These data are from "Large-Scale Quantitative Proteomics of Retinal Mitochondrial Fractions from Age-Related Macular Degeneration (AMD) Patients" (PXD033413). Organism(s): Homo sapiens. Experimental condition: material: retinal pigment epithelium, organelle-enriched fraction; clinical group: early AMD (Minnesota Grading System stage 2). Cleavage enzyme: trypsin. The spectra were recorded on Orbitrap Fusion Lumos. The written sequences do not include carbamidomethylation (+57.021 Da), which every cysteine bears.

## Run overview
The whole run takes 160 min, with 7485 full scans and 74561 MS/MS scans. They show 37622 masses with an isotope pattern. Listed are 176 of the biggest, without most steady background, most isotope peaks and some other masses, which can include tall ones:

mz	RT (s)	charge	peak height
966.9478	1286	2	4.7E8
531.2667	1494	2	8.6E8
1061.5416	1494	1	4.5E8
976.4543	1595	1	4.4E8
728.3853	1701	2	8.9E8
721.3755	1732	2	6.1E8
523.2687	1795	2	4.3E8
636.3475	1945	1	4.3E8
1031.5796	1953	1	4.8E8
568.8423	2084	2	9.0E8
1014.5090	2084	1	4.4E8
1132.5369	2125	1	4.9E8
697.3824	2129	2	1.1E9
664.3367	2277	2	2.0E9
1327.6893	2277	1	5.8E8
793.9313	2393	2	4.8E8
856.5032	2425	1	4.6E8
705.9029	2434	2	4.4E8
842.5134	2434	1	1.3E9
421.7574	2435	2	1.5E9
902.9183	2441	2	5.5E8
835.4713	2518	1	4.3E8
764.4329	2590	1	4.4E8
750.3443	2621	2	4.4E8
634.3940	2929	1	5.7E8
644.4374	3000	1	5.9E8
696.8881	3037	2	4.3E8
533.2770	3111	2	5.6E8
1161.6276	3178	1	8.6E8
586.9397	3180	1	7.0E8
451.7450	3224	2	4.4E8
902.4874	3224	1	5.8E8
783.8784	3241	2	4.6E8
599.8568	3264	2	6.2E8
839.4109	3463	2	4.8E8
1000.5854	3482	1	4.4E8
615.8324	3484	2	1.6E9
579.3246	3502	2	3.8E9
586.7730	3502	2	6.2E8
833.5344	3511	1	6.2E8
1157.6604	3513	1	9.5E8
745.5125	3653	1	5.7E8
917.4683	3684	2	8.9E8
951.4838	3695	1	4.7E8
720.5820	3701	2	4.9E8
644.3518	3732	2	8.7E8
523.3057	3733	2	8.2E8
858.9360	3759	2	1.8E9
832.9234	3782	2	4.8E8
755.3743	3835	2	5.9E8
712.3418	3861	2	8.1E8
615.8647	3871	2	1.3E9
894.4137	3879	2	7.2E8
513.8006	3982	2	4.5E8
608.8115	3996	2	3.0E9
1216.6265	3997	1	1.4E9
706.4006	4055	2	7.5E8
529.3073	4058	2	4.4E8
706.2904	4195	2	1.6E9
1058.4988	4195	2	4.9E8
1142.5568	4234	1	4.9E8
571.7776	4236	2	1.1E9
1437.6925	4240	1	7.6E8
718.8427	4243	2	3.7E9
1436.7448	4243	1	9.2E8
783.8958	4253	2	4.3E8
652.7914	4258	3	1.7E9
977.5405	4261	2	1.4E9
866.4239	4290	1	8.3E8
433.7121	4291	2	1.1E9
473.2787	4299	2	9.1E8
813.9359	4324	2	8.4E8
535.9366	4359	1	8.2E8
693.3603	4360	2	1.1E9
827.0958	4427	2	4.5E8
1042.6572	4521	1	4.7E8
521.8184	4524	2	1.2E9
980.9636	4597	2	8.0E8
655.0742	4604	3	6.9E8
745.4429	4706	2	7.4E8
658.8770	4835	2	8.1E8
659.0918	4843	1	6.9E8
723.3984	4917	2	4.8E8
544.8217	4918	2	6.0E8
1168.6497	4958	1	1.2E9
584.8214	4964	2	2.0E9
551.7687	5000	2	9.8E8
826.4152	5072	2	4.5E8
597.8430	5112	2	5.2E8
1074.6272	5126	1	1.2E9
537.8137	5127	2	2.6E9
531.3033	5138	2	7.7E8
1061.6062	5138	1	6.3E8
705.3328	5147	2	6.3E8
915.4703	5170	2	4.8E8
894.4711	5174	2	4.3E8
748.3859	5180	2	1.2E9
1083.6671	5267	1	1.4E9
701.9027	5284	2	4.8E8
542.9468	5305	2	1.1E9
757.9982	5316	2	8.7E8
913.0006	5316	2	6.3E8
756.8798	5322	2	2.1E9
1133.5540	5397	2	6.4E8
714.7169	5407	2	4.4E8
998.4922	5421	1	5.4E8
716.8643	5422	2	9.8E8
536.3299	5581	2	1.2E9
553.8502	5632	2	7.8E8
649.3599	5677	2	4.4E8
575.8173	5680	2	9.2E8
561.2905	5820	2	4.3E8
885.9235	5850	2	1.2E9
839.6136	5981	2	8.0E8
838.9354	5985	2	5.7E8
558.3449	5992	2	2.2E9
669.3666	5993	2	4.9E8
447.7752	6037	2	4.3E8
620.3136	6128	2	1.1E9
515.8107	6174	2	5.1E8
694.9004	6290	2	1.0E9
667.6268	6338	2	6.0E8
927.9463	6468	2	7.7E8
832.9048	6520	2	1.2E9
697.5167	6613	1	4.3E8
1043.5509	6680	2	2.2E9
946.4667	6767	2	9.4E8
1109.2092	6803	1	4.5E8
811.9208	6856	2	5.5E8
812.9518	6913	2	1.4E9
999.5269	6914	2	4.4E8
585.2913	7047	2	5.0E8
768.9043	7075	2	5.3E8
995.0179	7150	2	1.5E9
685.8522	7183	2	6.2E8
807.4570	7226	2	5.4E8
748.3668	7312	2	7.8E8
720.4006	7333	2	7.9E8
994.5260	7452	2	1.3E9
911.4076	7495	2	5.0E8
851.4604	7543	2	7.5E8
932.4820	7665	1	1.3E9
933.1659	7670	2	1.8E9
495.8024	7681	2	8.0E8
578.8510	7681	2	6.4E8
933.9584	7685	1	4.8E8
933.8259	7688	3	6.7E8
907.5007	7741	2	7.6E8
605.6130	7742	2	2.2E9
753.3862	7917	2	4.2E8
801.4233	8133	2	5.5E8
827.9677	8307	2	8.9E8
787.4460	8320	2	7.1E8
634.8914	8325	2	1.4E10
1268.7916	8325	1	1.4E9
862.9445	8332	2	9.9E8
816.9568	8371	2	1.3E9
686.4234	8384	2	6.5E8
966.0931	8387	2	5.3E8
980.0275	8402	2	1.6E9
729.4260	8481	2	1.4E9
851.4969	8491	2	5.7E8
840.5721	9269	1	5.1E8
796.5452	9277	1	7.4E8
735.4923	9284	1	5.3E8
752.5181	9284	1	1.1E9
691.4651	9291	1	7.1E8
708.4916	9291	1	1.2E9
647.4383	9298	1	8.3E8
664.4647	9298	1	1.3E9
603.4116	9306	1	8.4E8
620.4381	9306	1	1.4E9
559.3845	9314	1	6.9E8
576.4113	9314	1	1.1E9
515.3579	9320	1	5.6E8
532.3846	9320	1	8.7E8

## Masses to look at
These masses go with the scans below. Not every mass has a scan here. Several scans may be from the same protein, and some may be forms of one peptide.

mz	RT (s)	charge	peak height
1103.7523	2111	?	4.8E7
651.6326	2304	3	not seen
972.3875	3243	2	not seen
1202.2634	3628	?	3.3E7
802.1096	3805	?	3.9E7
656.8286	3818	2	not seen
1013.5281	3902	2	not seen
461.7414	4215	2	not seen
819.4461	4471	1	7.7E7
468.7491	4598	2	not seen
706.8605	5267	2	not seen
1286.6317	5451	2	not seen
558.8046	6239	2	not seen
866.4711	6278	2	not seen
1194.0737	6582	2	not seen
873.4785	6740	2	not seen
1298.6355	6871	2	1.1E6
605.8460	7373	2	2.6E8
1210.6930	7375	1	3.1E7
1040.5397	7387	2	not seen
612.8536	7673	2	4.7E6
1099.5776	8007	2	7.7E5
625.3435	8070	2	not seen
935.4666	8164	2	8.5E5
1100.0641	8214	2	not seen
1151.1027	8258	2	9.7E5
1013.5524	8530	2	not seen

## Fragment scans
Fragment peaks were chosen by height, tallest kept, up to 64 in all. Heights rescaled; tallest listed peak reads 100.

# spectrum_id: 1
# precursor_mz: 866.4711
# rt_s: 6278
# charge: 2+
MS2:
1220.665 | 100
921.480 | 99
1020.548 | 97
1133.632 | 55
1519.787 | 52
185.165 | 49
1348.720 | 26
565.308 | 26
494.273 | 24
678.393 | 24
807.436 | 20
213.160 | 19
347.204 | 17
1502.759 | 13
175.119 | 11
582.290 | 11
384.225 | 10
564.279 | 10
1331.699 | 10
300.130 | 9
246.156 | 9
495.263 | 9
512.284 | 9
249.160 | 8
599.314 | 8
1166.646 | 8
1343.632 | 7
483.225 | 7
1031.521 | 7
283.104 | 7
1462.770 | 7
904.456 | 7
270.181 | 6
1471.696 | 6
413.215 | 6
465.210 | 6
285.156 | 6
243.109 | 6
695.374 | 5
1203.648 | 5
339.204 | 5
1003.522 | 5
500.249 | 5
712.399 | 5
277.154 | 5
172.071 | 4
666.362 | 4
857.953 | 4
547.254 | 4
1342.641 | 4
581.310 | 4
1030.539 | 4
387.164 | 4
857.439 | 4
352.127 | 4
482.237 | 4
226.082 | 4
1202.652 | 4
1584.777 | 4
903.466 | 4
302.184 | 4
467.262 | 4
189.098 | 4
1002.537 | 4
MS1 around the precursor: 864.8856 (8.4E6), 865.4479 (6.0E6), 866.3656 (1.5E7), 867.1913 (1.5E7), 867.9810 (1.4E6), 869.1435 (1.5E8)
Candidate sequences:
  VIGNQSLVNELAFTAR (0.99)
Source protein: Delta(3,5)-Delta(2,4)-dienoyl-CoA isomerase, mitochondrial (ECH1, Q13011)
Annotation:
175.119: y(1) +R
246.156: y(2) +A
347.204: y(3) +T
494.273: y(4) +F
565.308: y(5) +A
678.393: y(6) +L
807.436: y(7) +E
921.480: y(8) +N
1020.548: y(9) +V
1133.632: y(10) +L
1220.665: y(11) +S
1348.720: y(12) +Q
1462.770: y(13) +N
1519.787: y(14) +G
213.160: b(2) +VI
270.181: b(3) +G
384.225: b(4) +N
512.284: b(5) +Q
599.314: b(6) +S
712.399: b(7) +L
903.466: y(8)-18
904.456: y(8)-17
1002.537: y(9)-18
1003.522: y(9)-17
1202.652: y(11)-18
1203.648: y(11)-17
1331.699: y(12)-17
1502.759: y(14)-17
581.310: b(6)-18
582.290: b(6)-17
695.374: b(7)-17
185.165: a(2)
857.953: prec-17^2
172.071: int GN
243.109: int NQ
285.156: int IGN
300.130: int GNQ
387.164: int GNQS
413.215: int IGNQ

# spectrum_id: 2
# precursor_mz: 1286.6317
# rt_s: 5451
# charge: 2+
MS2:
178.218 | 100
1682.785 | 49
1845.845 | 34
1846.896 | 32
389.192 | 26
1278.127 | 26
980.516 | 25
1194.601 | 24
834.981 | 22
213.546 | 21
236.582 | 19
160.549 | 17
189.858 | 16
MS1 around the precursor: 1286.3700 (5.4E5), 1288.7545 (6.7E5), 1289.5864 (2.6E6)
Candidate sequences:
  VTGPTATVYGCGTLVDLCQGPHLR (0.60)
  something unlisted (0.40)
Source protein: Threonine--tRNA ligase, mitochondrial (TARS2, Q9BW92), if the peptide is right
Annotation:
980.516: y(8)
1194.601: y(10) +VD
1682.785: y(15)
1845.845: y(16) +Y
1278.127: prec-17^2

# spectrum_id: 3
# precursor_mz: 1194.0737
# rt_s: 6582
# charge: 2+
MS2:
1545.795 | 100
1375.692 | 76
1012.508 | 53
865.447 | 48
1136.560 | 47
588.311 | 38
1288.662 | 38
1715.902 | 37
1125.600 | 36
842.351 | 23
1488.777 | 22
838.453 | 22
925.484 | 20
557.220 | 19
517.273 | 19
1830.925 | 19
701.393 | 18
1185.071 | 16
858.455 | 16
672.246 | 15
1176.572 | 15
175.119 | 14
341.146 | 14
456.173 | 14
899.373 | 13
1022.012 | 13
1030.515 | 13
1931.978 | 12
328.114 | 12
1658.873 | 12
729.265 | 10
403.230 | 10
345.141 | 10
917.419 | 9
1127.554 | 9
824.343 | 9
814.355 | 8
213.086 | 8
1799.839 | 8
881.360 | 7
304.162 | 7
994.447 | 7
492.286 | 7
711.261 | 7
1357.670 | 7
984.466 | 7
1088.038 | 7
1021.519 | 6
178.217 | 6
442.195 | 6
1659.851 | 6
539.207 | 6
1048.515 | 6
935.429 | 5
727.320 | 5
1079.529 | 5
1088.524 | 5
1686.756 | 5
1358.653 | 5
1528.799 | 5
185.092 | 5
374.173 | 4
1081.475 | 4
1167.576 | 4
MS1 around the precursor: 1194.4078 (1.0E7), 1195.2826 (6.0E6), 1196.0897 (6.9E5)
Candidate sequences:
  DPDQTDGLGLSYLSSHIANVER (0.99)
Source protein: Gelsolin (GSN, P06396)
Annotation:
175.119: y(1) +R
304.162: y(2) +E
403.230: y(3) +V
517.273: y(4) +N
588.311: y(5) +A
701.393: y(6) +I
838.453: y(7) +H
925.484: y(8) +S
1012.508: y(9) +S
1125.600: y(10) +L
1288.662: y(11) +Y
1375.692: y(12) +S
1488.777: y(13) +L
1545.795: y(14) +G
1658.873: y(15) +L
1715.902: y(16) +G
858.455: y(16)^2
1830.925: y(17) +D
1931.978: y(18) +T
1030.515: y(19)^2 +Q
1088.038: y(20)^2 +D
1136.560: y(21)^2 +P
213.086: b(2) +DP
328.114: b(3) +D
456.173: b(4) +Q
557.220: b(5) +T
672.246: b(6) +D
729.265: b(7) +G
842.351: b(8) +L
899.373: b(9) +G
1686.756: b(16)
1799.839: b(17) +I
1021.519: y(19)-18^2
1022.012: y(19)-17^2
1079.529: y(20)-17^2
1127.554: y(21)-18^2
539.207: b(5)-18
711.261: b(7)-18
824.343: b(8)-18
881.360: b(9)-18
994.447: b(10)-18
1081.475: b(11)-18
185.092: a(2)
814.355: a(8)
1185.071: prec-18^2
341.146: int PDQ
345.141: int DQT
442.195: int PDQT

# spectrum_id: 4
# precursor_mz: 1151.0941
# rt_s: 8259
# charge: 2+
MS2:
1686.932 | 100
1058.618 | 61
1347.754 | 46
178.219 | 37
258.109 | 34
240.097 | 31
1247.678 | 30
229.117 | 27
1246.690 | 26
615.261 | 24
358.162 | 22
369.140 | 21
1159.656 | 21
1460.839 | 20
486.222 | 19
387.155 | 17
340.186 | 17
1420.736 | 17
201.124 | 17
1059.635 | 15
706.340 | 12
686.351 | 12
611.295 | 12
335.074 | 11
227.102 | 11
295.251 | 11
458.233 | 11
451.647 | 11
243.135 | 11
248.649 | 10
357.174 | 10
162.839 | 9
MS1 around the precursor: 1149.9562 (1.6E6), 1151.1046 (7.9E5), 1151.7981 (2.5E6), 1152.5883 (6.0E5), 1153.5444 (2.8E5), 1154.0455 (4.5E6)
Candidate sequences:
  VEEQEPELTSTPNFVVE(+14.02)VIK (0.35)
  something unlisted (0.65)
Source protein: Complement component 1 Q subcomponent-binding protein, mitochondrial (C1QBP, Q07021), if the peptide is right
Annotation:
1058.618: y(9)
1159.656: y(10) +T
1246.690: y(11) +S
1347.754: y(12) +T
1460.839: y(13) +L
1686.932: y(15) +PE
229.117: b(2) +VE
358.162: b(3) +E
486.222: b(4) +Q
615.261: b(5) +E
201.124: a(2)
227.102: int EP
240.097: int EQ-18
243.135: int EL
258.109: int EQ
340.186: int PEL

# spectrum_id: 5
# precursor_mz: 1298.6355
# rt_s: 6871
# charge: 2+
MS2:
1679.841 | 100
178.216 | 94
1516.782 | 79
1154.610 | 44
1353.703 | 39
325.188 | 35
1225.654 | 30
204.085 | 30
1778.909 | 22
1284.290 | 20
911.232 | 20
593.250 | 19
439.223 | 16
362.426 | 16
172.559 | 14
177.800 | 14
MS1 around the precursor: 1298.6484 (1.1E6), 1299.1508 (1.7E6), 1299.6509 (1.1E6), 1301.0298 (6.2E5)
Candidate sequences:
  FTETNPQVYYQASLRPYGVTVY (0.90)
Source protein: Low-density lipoprotein receptor-related protein 2 (LRP2, P98164)
Annotation:
1154.610: y(10)
1225.654: y(11) +A
1353.703: y(12) +Q
1516.782: y(13) +Y
1679.841: y(14) +Y
1778.909: y(15) +V
593.250: b(5)
325.188: int PQV

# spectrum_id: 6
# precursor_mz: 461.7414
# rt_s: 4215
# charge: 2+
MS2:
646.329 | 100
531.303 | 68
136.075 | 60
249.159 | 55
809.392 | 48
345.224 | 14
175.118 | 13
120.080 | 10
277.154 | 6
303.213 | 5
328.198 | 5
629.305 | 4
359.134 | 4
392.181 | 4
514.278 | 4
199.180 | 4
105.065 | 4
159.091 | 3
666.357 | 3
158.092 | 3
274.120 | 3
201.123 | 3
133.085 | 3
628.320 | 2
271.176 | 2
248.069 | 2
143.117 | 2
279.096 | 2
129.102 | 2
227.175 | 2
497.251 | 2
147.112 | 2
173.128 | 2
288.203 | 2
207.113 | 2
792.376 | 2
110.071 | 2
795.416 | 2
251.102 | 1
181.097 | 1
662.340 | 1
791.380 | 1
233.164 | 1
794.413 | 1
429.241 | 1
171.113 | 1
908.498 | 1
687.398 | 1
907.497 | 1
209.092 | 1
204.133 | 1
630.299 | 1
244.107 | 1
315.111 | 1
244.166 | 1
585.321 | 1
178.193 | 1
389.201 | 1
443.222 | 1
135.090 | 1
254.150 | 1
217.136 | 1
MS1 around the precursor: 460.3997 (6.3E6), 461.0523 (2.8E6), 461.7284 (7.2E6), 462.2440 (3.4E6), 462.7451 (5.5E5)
Candidate sequences:
  LYDWGLR (0.99)
Source protein: MICOS complex subunit MIC26 (APOO, Q9BUR5)
Annotation:
175.118: y(1) +R
288.203: y(2) +L
345.224: y(3) +G
531.303: y(4) +W
646.329: y(5) +D
809.392: y(6) +Y
277.154: b(2) +LY
392.181: b(3) +D
158.092: y(1)-17
271.176: y(2)-17
328.198: y(3)-17
514.278: y(4)-17
628.320: y(5)-18
629.305: y(5)-17
791.380: y(6)-18
249.159: a(2)
143.117: int GL-28
171.113: int GL
244.107: int WG
251.102: int YD-28
279.096: int YD
359.134: int DWG
136.075: imm. Y
159.091: imm. W

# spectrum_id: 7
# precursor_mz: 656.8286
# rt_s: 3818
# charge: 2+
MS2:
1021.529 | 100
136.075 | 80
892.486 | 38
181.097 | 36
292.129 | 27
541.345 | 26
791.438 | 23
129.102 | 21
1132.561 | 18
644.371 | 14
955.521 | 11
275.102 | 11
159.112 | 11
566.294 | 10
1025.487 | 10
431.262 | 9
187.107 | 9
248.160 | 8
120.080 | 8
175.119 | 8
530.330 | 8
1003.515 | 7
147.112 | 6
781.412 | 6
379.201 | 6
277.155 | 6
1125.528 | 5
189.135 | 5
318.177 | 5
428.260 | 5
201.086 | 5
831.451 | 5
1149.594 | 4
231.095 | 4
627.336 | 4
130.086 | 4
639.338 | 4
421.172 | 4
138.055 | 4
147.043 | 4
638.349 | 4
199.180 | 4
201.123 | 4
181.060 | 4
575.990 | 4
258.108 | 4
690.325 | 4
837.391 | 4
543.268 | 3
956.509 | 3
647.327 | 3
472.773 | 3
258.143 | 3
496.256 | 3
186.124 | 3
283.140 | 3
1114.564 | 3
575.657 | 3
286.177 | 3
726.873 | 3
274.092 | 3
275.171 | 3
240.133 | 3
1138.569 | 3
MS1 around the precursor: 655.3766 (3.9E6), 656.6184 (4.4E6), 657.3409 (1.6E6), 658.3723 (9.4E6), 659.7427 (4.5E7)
Candidate sequences:
  YQETFNVIE(+14.02)R (0.65)
  YQETFNVIER(+14.02) (0.25)
Positional isomers that this scan does not fully resolve.
Source protein: Delta(3,5)-Delta(2,4)-dienoyl-CoA isomerase, mitochondrial (ECH1, Q13011)
Annotation, assuming the first:
175.119: y(1) +R
318.177: y(2) +E(+14.02)
431.262: y(3) +I
530.330: y(4) +V
644.371: y(5) +N
791.438: y(6) +F
892.486: y(7) +T
1021.529: y(8) +E
1149.594: y(9) +Q
292.129: b(2) +YQ
421.172: b(3) +E
1003.515: y(8)-18
1132.561: y(9)-17
566.294: y(9)-18^2
275.102: b(2)-17
231.095: int ET
258.108: int QE
120.080: imm. F
136.075: imm. Y

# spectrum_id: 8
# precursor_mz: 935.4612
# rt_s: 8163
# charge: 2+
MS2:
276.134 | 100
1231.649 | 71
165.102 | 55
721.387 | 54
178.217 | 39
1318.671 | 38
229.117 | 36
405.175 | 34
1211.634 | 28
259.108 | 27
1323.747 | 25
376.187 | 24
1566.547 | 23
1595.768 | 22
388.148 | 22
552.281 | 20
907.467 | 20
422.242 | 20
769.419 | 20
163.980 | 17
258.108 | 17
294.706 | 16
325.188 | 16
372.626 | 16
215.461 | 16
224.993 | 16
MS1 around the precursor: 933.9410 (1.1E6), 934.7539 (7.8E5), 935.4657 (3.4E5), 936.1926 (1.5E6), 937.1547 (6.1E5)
Candidate sequences:
  FQEFSPNLWGLEFQK (0.99)
Source protein: Ephrin-B2 (EFNB2, P52799)
Annotation:
422.242: y(3) +FQK
721.387: y(6) +GLE
907.467: y(7) +W
1231.649: y(10) +PNL
1318.671: y(11) +S
276.134: b(2) +FQ
405.175: b(3) +E
1595.768: b(13)
259.108: b(2)-17
388.148: b(3)-17
258.108: int QE
325.188: int PNL

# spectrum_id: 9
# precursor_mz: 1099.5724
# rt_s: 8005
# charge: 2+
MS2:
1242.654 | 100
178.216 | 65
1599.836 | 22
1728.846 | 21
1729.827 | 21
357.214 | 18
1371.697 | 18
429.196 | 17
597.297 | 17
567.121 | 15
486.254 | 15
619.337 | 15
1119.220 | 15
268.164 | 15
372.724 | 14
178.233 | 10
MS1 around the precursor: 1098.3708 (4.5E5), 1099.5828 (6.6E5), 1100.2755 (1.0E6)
Candidate sequences:
  VSVAIEDLEPENGILELETK (0.90)
Source protein: A-kinase anchor protein 12 (AKAP12, Q02952)
Annotation:
619.337: y(5)
1242.654: y(11)
1371.697: y(12) +E
1599.836: y(14) +DL
1728.846: y(15) +E
357.214: b(4)
268.164: b(3)-18
429.196: int AIED

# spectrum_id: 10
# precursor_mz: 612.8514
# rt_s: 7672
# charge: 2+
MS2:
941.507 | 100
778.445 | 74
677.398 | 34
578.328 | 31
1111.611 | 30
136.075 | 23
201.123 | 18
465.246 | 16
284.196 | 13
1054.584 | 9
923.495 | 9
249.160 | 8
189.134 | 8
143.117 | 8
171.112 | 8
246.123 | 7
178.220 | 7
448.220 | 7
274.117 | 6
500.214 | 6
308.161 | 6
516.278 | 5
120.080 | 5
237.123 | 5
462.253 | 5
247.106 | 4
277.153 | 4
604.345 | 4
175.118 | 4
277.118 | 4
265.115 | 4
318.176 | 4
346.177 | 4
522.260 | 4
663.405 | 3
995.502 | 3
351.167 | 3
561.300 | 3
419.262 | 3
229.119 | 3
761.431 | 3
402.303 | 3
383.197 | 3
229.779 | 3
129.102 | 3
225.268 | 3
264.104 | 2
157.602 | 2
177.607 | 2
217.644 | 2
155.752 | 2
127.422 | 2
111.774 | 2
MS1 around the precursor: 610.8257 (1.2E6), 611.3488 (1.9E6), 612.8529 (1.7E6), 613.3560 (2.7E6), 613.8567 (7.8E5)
Candidate sequences:
  LGIYTVLFE(+14.02)R (0.60)
  LGIYTVLFER(+14.02) (0.25)
Positional isomers that this scan does not fully resolve.
Source protein: Mitochondrial 2-oxoglutarate/malate carrier protein (SLC25A11, Q02978)
Annotation, assuming the first:
175.118: y(1) +R
318.176: y(2) +E(+14.02)
465.246: y(3) +F
578.328: y(4) +L
677.398: y(5) +V
778.445: y(6) +T
941.507: y(7) +Y
1054.584: y(8) +I
1111.611: y(9) +G
171.112: b(2) +LG
284.196: b(3) +I
448.220: y(3)-17
561.300: y(4)-17
923.495: y(7)-18
462.253: y(7)-18^2
143.117: a(2)
201.123: int TV
237.123: int YT-28
247.106: int YT-18
249.160: int IY-28
265.115: int YT
277.153: int IY
120.080: imm. F
136.075: imm. Y

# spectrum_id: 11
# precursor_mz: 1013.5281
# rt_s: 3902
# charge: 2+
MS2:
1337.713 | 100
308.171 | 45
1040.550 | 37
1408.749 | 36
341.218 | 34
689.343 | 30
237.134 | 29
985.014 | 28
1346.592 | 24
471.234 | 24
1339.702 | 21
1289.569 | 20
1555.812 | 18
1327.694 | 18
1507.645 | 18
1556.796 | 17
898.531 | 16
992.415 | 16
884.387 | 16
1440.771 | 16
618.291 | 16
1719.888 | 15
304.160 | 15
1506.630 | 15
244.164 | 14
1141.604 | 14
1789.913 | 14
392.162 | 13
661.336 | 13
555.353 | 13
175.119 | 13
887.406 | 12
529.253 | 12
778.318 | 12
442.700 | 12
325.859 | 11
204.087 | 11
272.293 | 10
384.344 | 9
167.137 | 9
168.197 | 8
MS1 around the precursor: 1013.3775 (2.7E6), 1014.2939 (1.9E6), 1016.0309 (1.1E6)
Candidate sequences:
  VHAYFAPVTPPTAVAGSGQR (0.90)
Source protein: F-box/LRR-repeat protein 2 (FBXL2, Q9UKC9)
Annotation:
175.119: y(1) +R
1040.550: y(11)
1141.604: y(12) +T
1337.713: y(14) +PV
1408.749: y(15) +A
1555.812: y(16) +F
1789.913: y(18) +AY
237.134: b(2) +VH
308.171: b(3) +A
471.234: b(4) +Y
689.343: b(6) +FA
Another precursor seems to contribute: MPYECGPSLDVCAQDER, 2+, precursor 1013.92. Ions: y(2) 304.160, b(3) 392.162, y(6) 778.318, y(11) 1289.569, y(12) 1346.592, y(13) 1506.630

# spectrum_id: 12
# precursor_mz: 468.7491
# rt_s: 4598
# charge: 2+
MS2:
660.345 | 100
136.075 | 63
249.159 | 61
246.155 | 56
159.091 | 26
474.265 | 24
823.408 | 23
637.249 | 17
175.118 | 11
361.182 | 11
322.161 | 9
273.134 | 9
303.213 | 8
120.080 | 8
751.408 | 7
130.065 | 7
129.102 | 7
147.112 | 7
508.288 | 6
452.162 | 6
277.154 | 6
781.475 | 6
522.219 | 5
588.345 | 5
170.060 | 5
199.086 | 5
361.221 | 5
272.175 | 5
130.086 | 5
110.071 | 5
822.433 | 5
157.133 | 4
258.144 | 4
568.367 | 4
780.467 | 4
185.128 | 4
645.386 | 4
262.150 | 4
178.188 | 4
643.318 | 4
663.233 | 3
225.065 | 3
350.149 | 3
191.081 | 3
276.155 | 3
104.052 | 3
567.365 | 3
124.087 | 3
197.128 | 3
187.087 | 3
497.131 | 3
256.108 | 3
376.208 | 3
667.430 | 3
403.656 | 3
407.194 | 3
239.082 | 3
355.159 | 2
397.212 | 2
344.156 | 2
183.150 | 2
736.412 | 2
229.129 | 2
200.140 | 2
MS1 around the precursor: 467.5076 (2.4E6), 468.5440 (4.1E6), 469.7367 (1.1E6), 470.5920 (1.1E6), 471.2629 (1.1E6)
Candidate sequences:
  LYWLDAR (0.99)
Source protein: Low-density lipoprotein receptor-related protein 2 (LRP2, P98164)
Annotation:
175.118: y(1) +R
246.155: y(2) +A
361.182: y(3) +D
474.265: y(4) +L
660.345: y(5) +W
823.408: y(6) +Y
277.154: b(2) +LY
229.129: y(2)-17
344.156: y(3)-17
643.318: y(5)-17
322.161: y(5)-17^2
249.159: a(2)
350.149: int YW
136.075: imm. Y
159.091: imm. W

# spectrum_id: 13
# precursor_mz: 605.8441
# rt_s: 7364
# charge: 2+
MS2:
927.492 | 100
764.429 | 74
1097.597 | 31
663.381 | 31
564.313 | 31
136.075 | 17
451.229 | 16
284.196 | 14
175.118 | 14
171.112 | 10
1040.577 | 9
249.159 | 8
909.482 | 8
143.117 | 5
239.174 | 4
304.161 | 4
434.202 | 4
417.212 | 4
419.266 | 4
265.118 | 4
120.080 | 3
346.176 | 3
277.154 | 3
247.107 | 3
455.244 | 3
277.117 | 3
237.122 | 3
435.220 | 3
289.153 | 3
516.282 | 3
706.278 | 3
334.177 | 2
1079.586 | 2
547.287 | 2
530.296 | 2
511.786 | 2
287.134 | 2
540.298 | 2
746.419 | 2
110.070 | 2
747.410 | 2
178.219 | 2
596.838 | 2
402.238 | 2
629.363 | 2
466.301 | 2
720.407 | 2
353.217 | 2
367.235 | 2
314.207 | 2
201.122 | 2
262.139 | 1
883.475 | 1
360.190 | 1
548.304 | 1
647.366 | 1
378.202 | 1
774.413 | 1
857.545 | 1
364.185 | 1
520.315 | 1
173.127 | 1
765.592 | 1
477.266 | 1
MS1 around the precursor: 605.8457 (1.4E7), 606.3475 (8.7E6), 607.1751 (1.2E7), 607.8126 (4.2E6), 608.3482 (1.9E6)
Candidate sequences:
  LGIYTVLFER (0.99)
Source protein: Mitochondrial 2-oxoglutarate/malate carrier protein (SLC25A11, Q02978)
Annotation:
175.118: y(1) +R
304.161: y(2) +E
451.229: y(3) +F
564.313: y(4) +L
663.381: y(5) +V
764.429: y(6) +T
927.492: y(7) +Y
1040.577: y(8) +I
1097.597: y(9) +G
171.112: b(2) +LG
284.196: b(3) +I
548.304: b(5) +YT
287.134: y(2)-17
434.202: y(3)-17
547.287: y(4)-17
746.419: y(6)-18
909.482: y(7)-18
455.244: y(7)-18^2
511.786: y(8)-18^2
1079.586: y(9)-18
540.298: y(9)-18^2
530.296: b(5)-18
629.363: b(6)-18
143.117: a(2)
520.315: a(5)
596.838: prec-18^2
173.127: int TV-28
201.122: int TV
237.122: int YT-28
247.107: int YT-18
249.159: int IY-28
265.118: int YT
277.117: int FE
277.154: int IY
314.207: int TVL
334.177: int GIY
346.176: int YTV-18
360.190: int IYT-18
364.185: int YTV
378.202: int IYT
435.220: int GIYT
120.080: imm. F
136.075: imm. Y

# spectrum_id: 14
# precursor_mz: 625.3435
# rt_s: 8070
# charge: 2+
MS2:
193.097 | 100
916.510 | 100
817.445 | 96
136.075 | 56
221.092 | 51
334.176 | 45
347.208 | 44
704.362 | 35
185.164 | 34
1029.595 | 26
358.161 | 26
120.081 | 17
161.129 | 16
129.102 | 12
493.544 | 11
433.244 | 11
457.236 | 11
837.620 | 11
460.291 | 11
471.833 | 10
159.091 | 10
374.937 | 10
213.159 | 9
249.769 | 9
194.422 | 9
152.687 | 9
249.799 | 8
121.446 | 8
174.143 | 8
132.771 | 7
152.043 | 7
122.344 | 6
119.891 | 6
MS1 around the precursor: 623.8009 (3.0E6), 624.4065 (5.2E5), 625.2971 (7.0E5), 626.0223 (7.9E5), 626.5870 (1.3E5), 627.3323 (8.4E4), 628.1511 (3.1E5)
Candidate sequences: unidentified

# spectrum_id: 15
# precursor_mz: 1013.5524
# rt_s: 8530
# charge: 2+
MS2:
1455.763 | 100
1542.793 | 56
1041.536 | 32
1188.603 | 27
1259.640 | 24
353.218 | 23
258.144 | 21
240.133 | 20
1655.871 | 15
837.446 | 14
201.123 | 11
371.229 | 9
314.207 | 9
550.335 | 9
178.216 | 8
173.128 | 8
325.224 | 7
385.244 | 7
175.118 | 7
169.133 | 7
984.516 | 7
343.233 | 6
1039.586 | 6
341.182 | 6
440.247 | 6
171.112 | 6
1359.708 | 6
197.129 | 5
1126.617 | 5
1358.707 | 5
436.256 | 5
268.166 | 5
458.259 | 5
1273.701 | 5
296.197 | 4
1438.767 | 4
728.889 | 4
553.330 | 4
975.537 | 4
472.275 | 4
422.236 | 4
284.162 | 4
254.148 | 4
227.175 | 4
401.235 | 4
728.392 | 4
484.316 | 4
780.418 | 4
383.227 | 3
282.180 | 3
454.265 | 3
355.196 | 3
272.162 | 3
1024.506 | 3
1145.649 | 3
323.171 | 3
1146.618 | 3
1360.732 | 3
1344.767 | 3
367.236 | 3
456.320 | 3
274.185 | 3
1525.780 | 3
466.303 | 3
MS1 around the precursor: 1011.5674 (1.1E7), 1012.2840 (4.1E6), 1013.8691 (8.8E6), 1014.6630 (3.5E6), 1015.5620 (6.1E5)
Candidate sequences:
  AVSLLSPVAFGFGTEYLVR (0.99)
Source protein: Retinal-specific phospholipid-transporting ATPase ABCA4 (ABCA4, P78363)
Annotation:
175.118: y(1) +R
274.185: y(2) +V
550.335: y(4) +YL
780.418: y(6) +TE
837.446: y(7) +G
984.516: y(8) +F
1041.536: y(9) +G
1188.603: y(10) +F
1259.640: y(11) +A
1358.707: y(12) +V
1455.763: y(13) +P
1542.793: y(14) +S
1655.871: y(15) +L
171.112: b(2) +AV
258.144: b(3) +S
371.229: b(4) +L
484.316: b(5) +L
1024.506: y(9)-17
1525.780: y(14)-17
240.133: b(3)-18
353.218: b(4)-18
466.303: b(5)-18
553.330: b(6)-18
343.233: a(4)
456.320: a(5)
169.133: int PV-28
173.128: int SL-28
197.129: int PV
201.123: int SL
227.175: int LL
268.166: int PVA
284.162: int SPV
296.197: int SLL-18
314.207: int SLL
355.196: int SPVA
1359.708: y(12)+i

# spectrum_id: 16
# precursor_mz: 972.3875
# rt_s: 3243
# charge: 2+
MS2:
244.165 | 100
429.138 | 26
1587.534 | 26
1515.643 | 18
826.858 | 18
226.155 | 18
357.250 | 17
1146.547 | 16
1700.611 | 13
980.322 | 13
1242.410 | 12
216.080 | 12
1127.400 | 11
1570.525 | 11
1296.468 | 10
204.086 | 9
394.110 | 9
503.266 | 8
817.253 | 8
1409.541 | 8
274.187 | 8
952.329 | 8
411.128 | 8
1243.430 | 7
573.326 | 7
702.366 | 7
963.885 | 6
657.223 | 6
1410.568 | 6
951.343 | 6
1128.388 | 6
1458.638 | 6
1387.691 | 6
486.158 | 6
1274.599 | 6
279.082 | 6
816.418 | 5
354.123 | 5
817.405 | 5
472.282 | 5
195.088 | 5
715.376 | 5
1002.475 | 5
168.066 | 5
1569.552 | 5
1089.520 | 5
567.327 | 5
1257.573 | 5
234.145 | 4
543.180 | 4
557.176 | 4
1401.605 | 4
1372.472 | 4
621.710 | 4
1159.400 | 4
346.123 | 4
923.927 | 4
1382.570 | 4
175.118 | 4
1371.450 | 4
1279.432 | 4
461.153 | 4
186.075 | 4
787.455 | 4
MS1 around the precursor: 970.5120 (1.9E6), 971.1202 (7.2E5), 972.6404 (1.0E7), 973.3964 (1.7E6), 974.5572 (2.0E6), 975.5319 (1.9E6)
Candidate sequences:
  CMHGGNCYFDETDLPK (0.99)
Source protein: Low-density lipoprotein receptor-related protein 2 (LRP2, P98164)
Annotation:
244.165: y(2) +PK
357.250: y(3) +L
472.282: y(4) +D
573.326: y(5) +T
702.366: y(6) +E
817.405: y(7) +D
1401.605: y(11)
1458.638: y(12) +G
1515.643: y(13) +G
826.858: y(14)^2 +H
429.138: b(3) +CMH
486.158: b(4) +G
543.180: b(5) +G
657.223: b(6) +N
817.253: b(7) +C
980.322: b(8) +Y
1127.400: b(9) +F
1242.410: b(10) +D
621.710: b(10)^2
1371.450: b(11) +E
1587.534: b(13) +TD
1700.611: b(14) +L
226.155: y(2)-18
411.128: b(3)-18
1570.525: b(13)-17
952.329: a(8)
963.885: prec-17^2
195.088: int HG
346.123: int DET
461.153: int DETD

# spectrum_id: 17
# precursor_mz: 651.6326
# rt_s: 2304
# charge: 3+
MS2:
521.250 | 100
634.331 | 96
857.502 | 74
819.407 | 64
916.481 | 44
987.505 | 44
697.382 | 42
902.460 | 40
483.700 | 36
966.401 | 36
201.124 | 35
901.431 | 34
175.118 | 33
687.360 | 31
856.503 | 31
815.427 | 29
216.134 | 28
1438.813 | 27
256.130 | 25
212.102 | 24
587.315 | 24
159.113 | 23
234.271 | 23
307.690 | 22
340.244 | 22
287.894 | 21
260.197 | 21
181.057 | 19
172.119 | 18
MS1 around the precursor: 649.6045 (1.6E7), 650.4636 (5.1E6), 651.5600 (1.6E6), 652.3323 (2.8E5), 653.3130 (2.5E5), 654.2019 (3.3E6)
Candidate sequences:
  TMHCHLDAPANAISVCR (0.90)
Source protein: GATOR2 complex protein WDR24 (WDR24, Q96S15)
Annotation:
175.118: y(1) +R
521.250: y(4) +SVC
634.331: y(5) +I
819.407: y(7) +NA
987.505: y(9) +PA
966.401: b(8)
483.700: b(8)^2
687.360: y(6)-18
201.124: int IS

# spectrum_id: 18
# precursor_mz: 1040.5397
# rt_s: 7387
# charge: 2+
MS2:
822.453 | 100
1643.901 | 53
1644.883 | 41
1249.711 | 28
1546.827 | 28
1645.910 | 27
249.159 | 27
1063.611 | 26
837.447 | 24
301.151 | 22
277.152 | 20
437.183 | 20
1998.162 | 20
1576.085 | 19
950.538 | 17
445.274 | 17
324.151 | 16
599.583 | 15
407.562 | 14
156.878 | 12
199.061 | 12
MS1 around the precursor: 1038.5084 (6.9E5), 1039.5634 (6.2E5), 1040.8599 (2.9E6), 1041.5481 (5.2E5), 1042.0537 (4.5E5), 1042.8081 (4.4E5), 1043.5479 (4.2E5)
Candidate sequences:
  IYCPPEASVLLASYAVQAK (0.90)
Source protein: Merlin (NF2, P35240)
Annotation:
445.274: y(4)
837.447: y(8)
950.538: y(9) +L
1063.611: y(10) +L
1249.711: y(12) +SV
1546.827: y(15) +PEA
1643.901: y(16) +P
822.453: y(16)^2
277.152: b(2) +IY
437.183: b(3) +C
249.159: a(2)

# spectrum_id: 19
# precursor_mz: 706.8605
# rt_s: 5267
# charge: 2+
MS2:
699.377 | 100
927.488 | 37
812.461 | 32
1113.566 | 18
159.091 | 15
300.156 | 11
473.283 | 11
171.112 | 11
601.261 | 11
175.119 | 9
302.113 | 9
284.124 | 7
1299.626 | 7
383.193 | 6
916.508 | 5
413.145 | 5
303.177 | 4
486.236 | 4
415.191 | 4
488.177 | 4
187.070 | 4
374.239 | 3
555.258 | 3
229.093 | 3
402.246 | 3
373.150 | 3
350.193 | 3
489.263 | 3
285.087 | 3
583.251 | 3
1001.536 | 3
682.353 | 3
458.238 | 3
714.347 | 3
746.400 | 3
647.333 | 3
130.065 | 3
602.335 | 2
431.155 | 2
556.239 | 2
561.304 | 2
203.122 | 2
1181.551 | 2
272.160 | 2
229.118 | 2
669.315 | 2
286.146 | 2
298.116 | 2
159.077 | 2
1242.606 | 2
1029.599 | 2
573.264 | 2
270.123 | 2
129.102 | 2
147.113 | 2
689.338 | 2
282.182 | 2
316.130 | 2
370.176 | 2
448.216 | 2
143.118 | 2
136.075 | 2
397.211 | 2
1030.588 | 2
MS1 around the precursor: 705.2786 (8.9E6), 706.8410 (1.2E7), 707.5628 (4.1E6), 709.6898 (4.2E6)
Candidate sequences:
  LGEWDLPEAVQR (0.99)
Source protein: Threonine--tRNA ligase, mitochondrial (TARS2, Q9BW92)
Annotation:
175.119: y(1) +R
303.177: y(2) +Q
402.246: y(3) +V
473.283: y(4) +A
699.377: y(6) +PE
350.193: y(6)^2
812.461: y(7) +L
927.488: y(8) +D
1113.566: y(9) +W
1242.606: y(10) +E
1299.626: y(11) +G
171.112: b(2) +LG
300.156: b(3) +E
486.236: b(4) +W
601.261: b(5) +D
714.347: b(6) +L
682.353: y(6)-17
583.251: b(5)-18
143.118: a(2)
272.160: a(3)
458.238: a(4)
573.264: a(5)
159.077: int GE-28
187.070: int GE
229.118: int DL
298.116: int EW-18
302.113: int WD
316.130: int EW
373.150: int GEW
397.211: int PEAV
413.145: int EWD-18
431.155: int EWD
488.177: int GEWD
159.091: imm. W

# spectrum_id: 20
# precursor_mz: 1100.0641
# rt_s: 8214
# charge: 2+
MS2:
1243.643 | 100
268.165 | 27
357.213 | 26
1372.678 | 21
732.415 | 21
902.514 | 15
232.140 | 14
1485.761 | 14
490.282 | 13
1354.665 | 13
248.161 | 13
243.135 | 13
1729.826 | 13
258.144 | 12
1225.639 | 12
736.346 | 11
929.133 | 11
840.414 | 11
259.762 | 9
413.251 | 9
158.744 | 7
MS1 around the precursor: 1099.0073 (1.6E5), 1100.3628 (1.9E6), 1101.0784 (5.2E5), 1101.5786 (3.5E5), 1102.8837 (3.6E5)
Relative to scan 9, the neutral mass is about 0.98 Da heavier. Recurring here: that scan's b(4). Shifted by that mass: scan 9's y(11) to 1243.643, y(12) to 1372.678, y(15) to 1729.826.
Candidate sequences:
  VSVAIEDLEPEN(+0.98)GILELETK (0.90)
Source protein: A-kinase anchor protein 12 (AKAP12, Q02952)
Annotation:
248.161: y(2) +TK
490.282: y(4) +LE
732.415: y(6) +LE
902.514: y(8) +GI
1243.643: y(11) +PEN(+0.98)
1372.678: y(12) +E
1485.761: y(13) +L
1729.826: y(15) +ED
357.213: b(4)
1225.639: y(11)-18
1354.665: y(12)-18
268.165: b(3)-18
243.135: int IE
258.144: int SVA

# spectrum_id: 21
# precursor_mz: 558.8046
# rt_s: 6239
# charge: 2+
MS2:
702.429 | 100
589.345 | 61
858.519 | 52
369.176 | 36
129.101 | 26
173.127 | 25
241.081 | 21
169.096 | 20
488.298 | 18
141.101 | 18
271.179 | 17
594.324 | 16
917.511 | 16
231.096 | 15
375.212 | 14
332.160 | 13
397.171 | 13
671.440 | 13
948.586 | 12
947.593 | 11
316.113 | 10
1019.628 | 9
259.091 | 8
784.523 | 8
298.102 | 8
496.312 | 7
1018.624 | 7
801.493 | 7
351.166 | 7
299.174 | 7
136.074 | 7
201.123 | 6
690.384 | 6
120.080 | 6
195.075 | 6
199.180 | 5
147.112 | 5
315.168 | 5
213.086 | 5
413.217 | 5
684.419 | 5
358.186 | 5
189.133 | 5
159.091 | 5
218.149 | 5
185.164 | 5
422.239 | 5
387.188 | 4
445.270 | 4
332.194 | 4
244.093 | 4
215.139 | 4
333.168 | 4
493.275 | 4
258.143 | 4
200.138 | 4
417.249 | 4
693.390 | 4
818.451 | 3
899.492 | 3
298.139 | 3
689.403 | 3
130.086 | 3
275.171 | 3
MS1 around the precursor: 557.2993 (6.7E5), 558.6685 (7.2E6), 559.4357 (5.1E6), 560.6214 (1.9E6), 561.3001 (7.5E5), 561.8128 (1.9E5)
Candidate sequences:
  EEGVLTLWR(+14.02) (0.90)
Source protein: Mitochondrial 2-oxoglutarate/malate carrier protein (SLC25A11, Q02978)
Annotation:
189.133: y(1) +R(+14.02)
375.212: y(2) +W
488.298: y(3) +L
589.345: y(4) +T
702.429: y(5) +L
801.493: y(6) +V
858.519: y(7) +G
259.091: b(2) +EE
316.113: b(3) +G
358.186: y(2)-17
684.419: y(5)-18
241.081: b(2)-18
298.102: b(3)-18
397.171: b(4)-18
231.096: a(2)
215.139: int LT
159.091: imm. W

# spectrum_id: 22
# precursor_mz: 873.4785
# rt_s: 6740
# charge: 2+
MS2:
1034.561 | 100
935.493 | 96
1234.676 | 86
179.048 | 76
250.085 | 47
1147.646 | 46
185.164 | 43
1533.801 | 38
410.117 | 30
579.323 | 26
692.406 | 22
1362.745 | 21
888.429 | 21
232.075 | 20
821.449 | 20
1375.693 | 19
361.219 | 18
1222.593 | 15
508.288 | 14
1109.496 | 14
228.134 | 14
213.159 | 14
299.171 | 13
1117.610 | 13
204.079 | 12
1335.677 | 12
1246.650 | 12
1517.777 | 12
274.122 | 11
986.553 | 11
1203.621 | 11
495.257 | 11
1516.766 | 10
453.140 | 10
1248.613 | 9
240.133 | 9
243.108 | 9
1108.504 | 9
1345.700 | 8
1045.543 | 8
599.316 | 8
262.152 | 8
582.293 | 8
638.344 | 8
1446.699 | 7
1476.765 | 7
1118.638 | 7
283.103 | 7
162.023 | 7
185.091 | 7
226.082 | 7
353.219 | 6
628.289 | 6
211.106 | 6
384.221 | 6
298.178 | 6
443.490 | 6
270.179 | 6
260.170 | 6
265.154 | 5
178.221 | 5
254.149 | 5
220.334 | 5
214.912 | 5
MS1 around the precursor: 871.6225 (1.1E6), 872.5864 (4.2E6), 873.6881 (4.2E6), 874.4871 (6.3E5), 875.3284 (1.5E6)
Relative to scan 1, the neutral mass is about 14.01 Da heavier. The peaks in common include that scan's b(2), b(3), b(4) and b(6). Shifted by that mass: that scan's y(2) to 260.170, y(3) to 361.219, y(4) to 508.288, y(5) to 579.323, y(6) to 692.406.
Candidate sequences:
  VIGNQSLVNELAFTAR(+14.02) (0.85)
  something unlisted (0.15)
Source protein: Delta(3,5)-Delta(2,4)-dienoyl-CoA isomerase, mitochondrial (ECH1, Q13011)
Annotation:
260.170: y(2) +AR(+14.02)
361.219: y(3) +T
508.288: y(4) +F
579.323: y(5) +A
692.406: y(6) +L
821.449: y(7) +E
935.493: y(8) +N
1034.561: y(9) +V
1147.646: y(10) +L
1234.676: y(11) +S
1362.745: y(12) +Q
1476.765: y(13) +N
1533.801: y(14) +G
213.159: b(2) +VI
270.179: b(3) +G
384.221: b(4) +N
599.316: b(6) +QS
1345.700: y(12)-17
1516.766: y(14)-17
495.257: b(5)-17
582.293: b(6)-17
185.164: a(2)
243.108: int NQ
1517.777: y(14)-17+i

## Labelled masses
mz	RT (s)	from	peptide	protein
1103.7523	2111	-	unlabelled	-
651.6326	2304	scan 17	TMHCHLDAPANAISVCR	WDR24
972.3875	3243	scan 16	CMHGGNCYFDETDLPK	LRP2
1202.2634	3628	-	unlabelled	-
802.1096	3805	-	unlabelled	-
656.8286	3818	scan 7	YQETFNVIE(+14.02)R (site uncertain)	ECH1
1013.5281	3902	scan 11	VHAYFAPVTPPTAVAGSGQR	FBXL2
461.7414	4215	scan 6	LYDWGLR	APOO
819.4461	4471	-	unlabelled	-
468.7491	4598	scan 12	LYWLDAR	LRP2
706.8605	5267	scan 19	LGEWDLPEAVQR	TARS2
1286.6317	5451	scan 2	VTGPTATVYGCGTLVDLCQGPHLR (uncertain)	TARS2, if the peptide is right
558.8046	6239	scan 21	EEGVLTLWR(+14.02)	SLC25A11
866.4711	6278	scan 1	VIGNQSLVNELAFTAR	ECH1
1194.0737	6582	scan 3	DPDQTDGLGLSYLSSHIANVER	GSN
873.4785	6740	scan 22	VIGNQSLVNELAFTAR(+14.02)	ECH1
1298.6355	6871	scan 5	FTETNPQVYYQASLRPYGVTVY	LRP2
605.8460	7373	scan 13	LGIYTVLFER	SLC25A11
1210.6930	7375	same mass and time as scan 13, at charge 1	LGIYTVLFER	SLC25A11
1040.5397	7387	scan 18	IYCPPEASVLLASYAVQAK	NF2
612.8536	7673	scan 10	LGIYTVLFE(+14.02)R (site uncertain)	SLC25A11
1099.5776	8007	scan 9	VSVAIEDLEPENGILELETK	AKAP12
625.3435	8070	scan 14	unlabelled	-
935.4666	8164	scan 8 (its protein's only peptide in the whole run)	FQEFSPNLWGLEFQK	EFNB2 (rests on one peptide)
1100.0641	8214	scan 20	VSVAIEDLEPEN(+0.98)GILELETK	AKAP12
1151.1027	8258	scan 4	VEEQEPELTSTPNFVVE(+14.02)VIK (only a guess)	C1QBP, if the peptide is right
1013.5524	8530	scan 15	AVSLLSPVAFGFGTEYLVR	ABCA4

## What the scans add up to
- Scans 1, 7 and 22: 2 peptides of Delta(3,5)-Delta(2,4)-dienoyl-CoA isomerase, mitochondrial (ECH1, Q13011). These scans cover residues 149-158 and 215-230 of its 328 residues.
- Scans 5, 12 and 16: 3 peptides of Low-density lipoprotein receptor-related protein 2 (LRP2, P98164). These scans cover residues 630-651, 3284-3290 and 4383-4398 of its 4655 residues.
- Scans 10, 13 and 21: 2 peptides of Mitochondrial 2-oxoglutarate/malate carrier protein (SLC25A11, Q02978). These scans cover residues 99-108 and 174-182 of its 314 residues.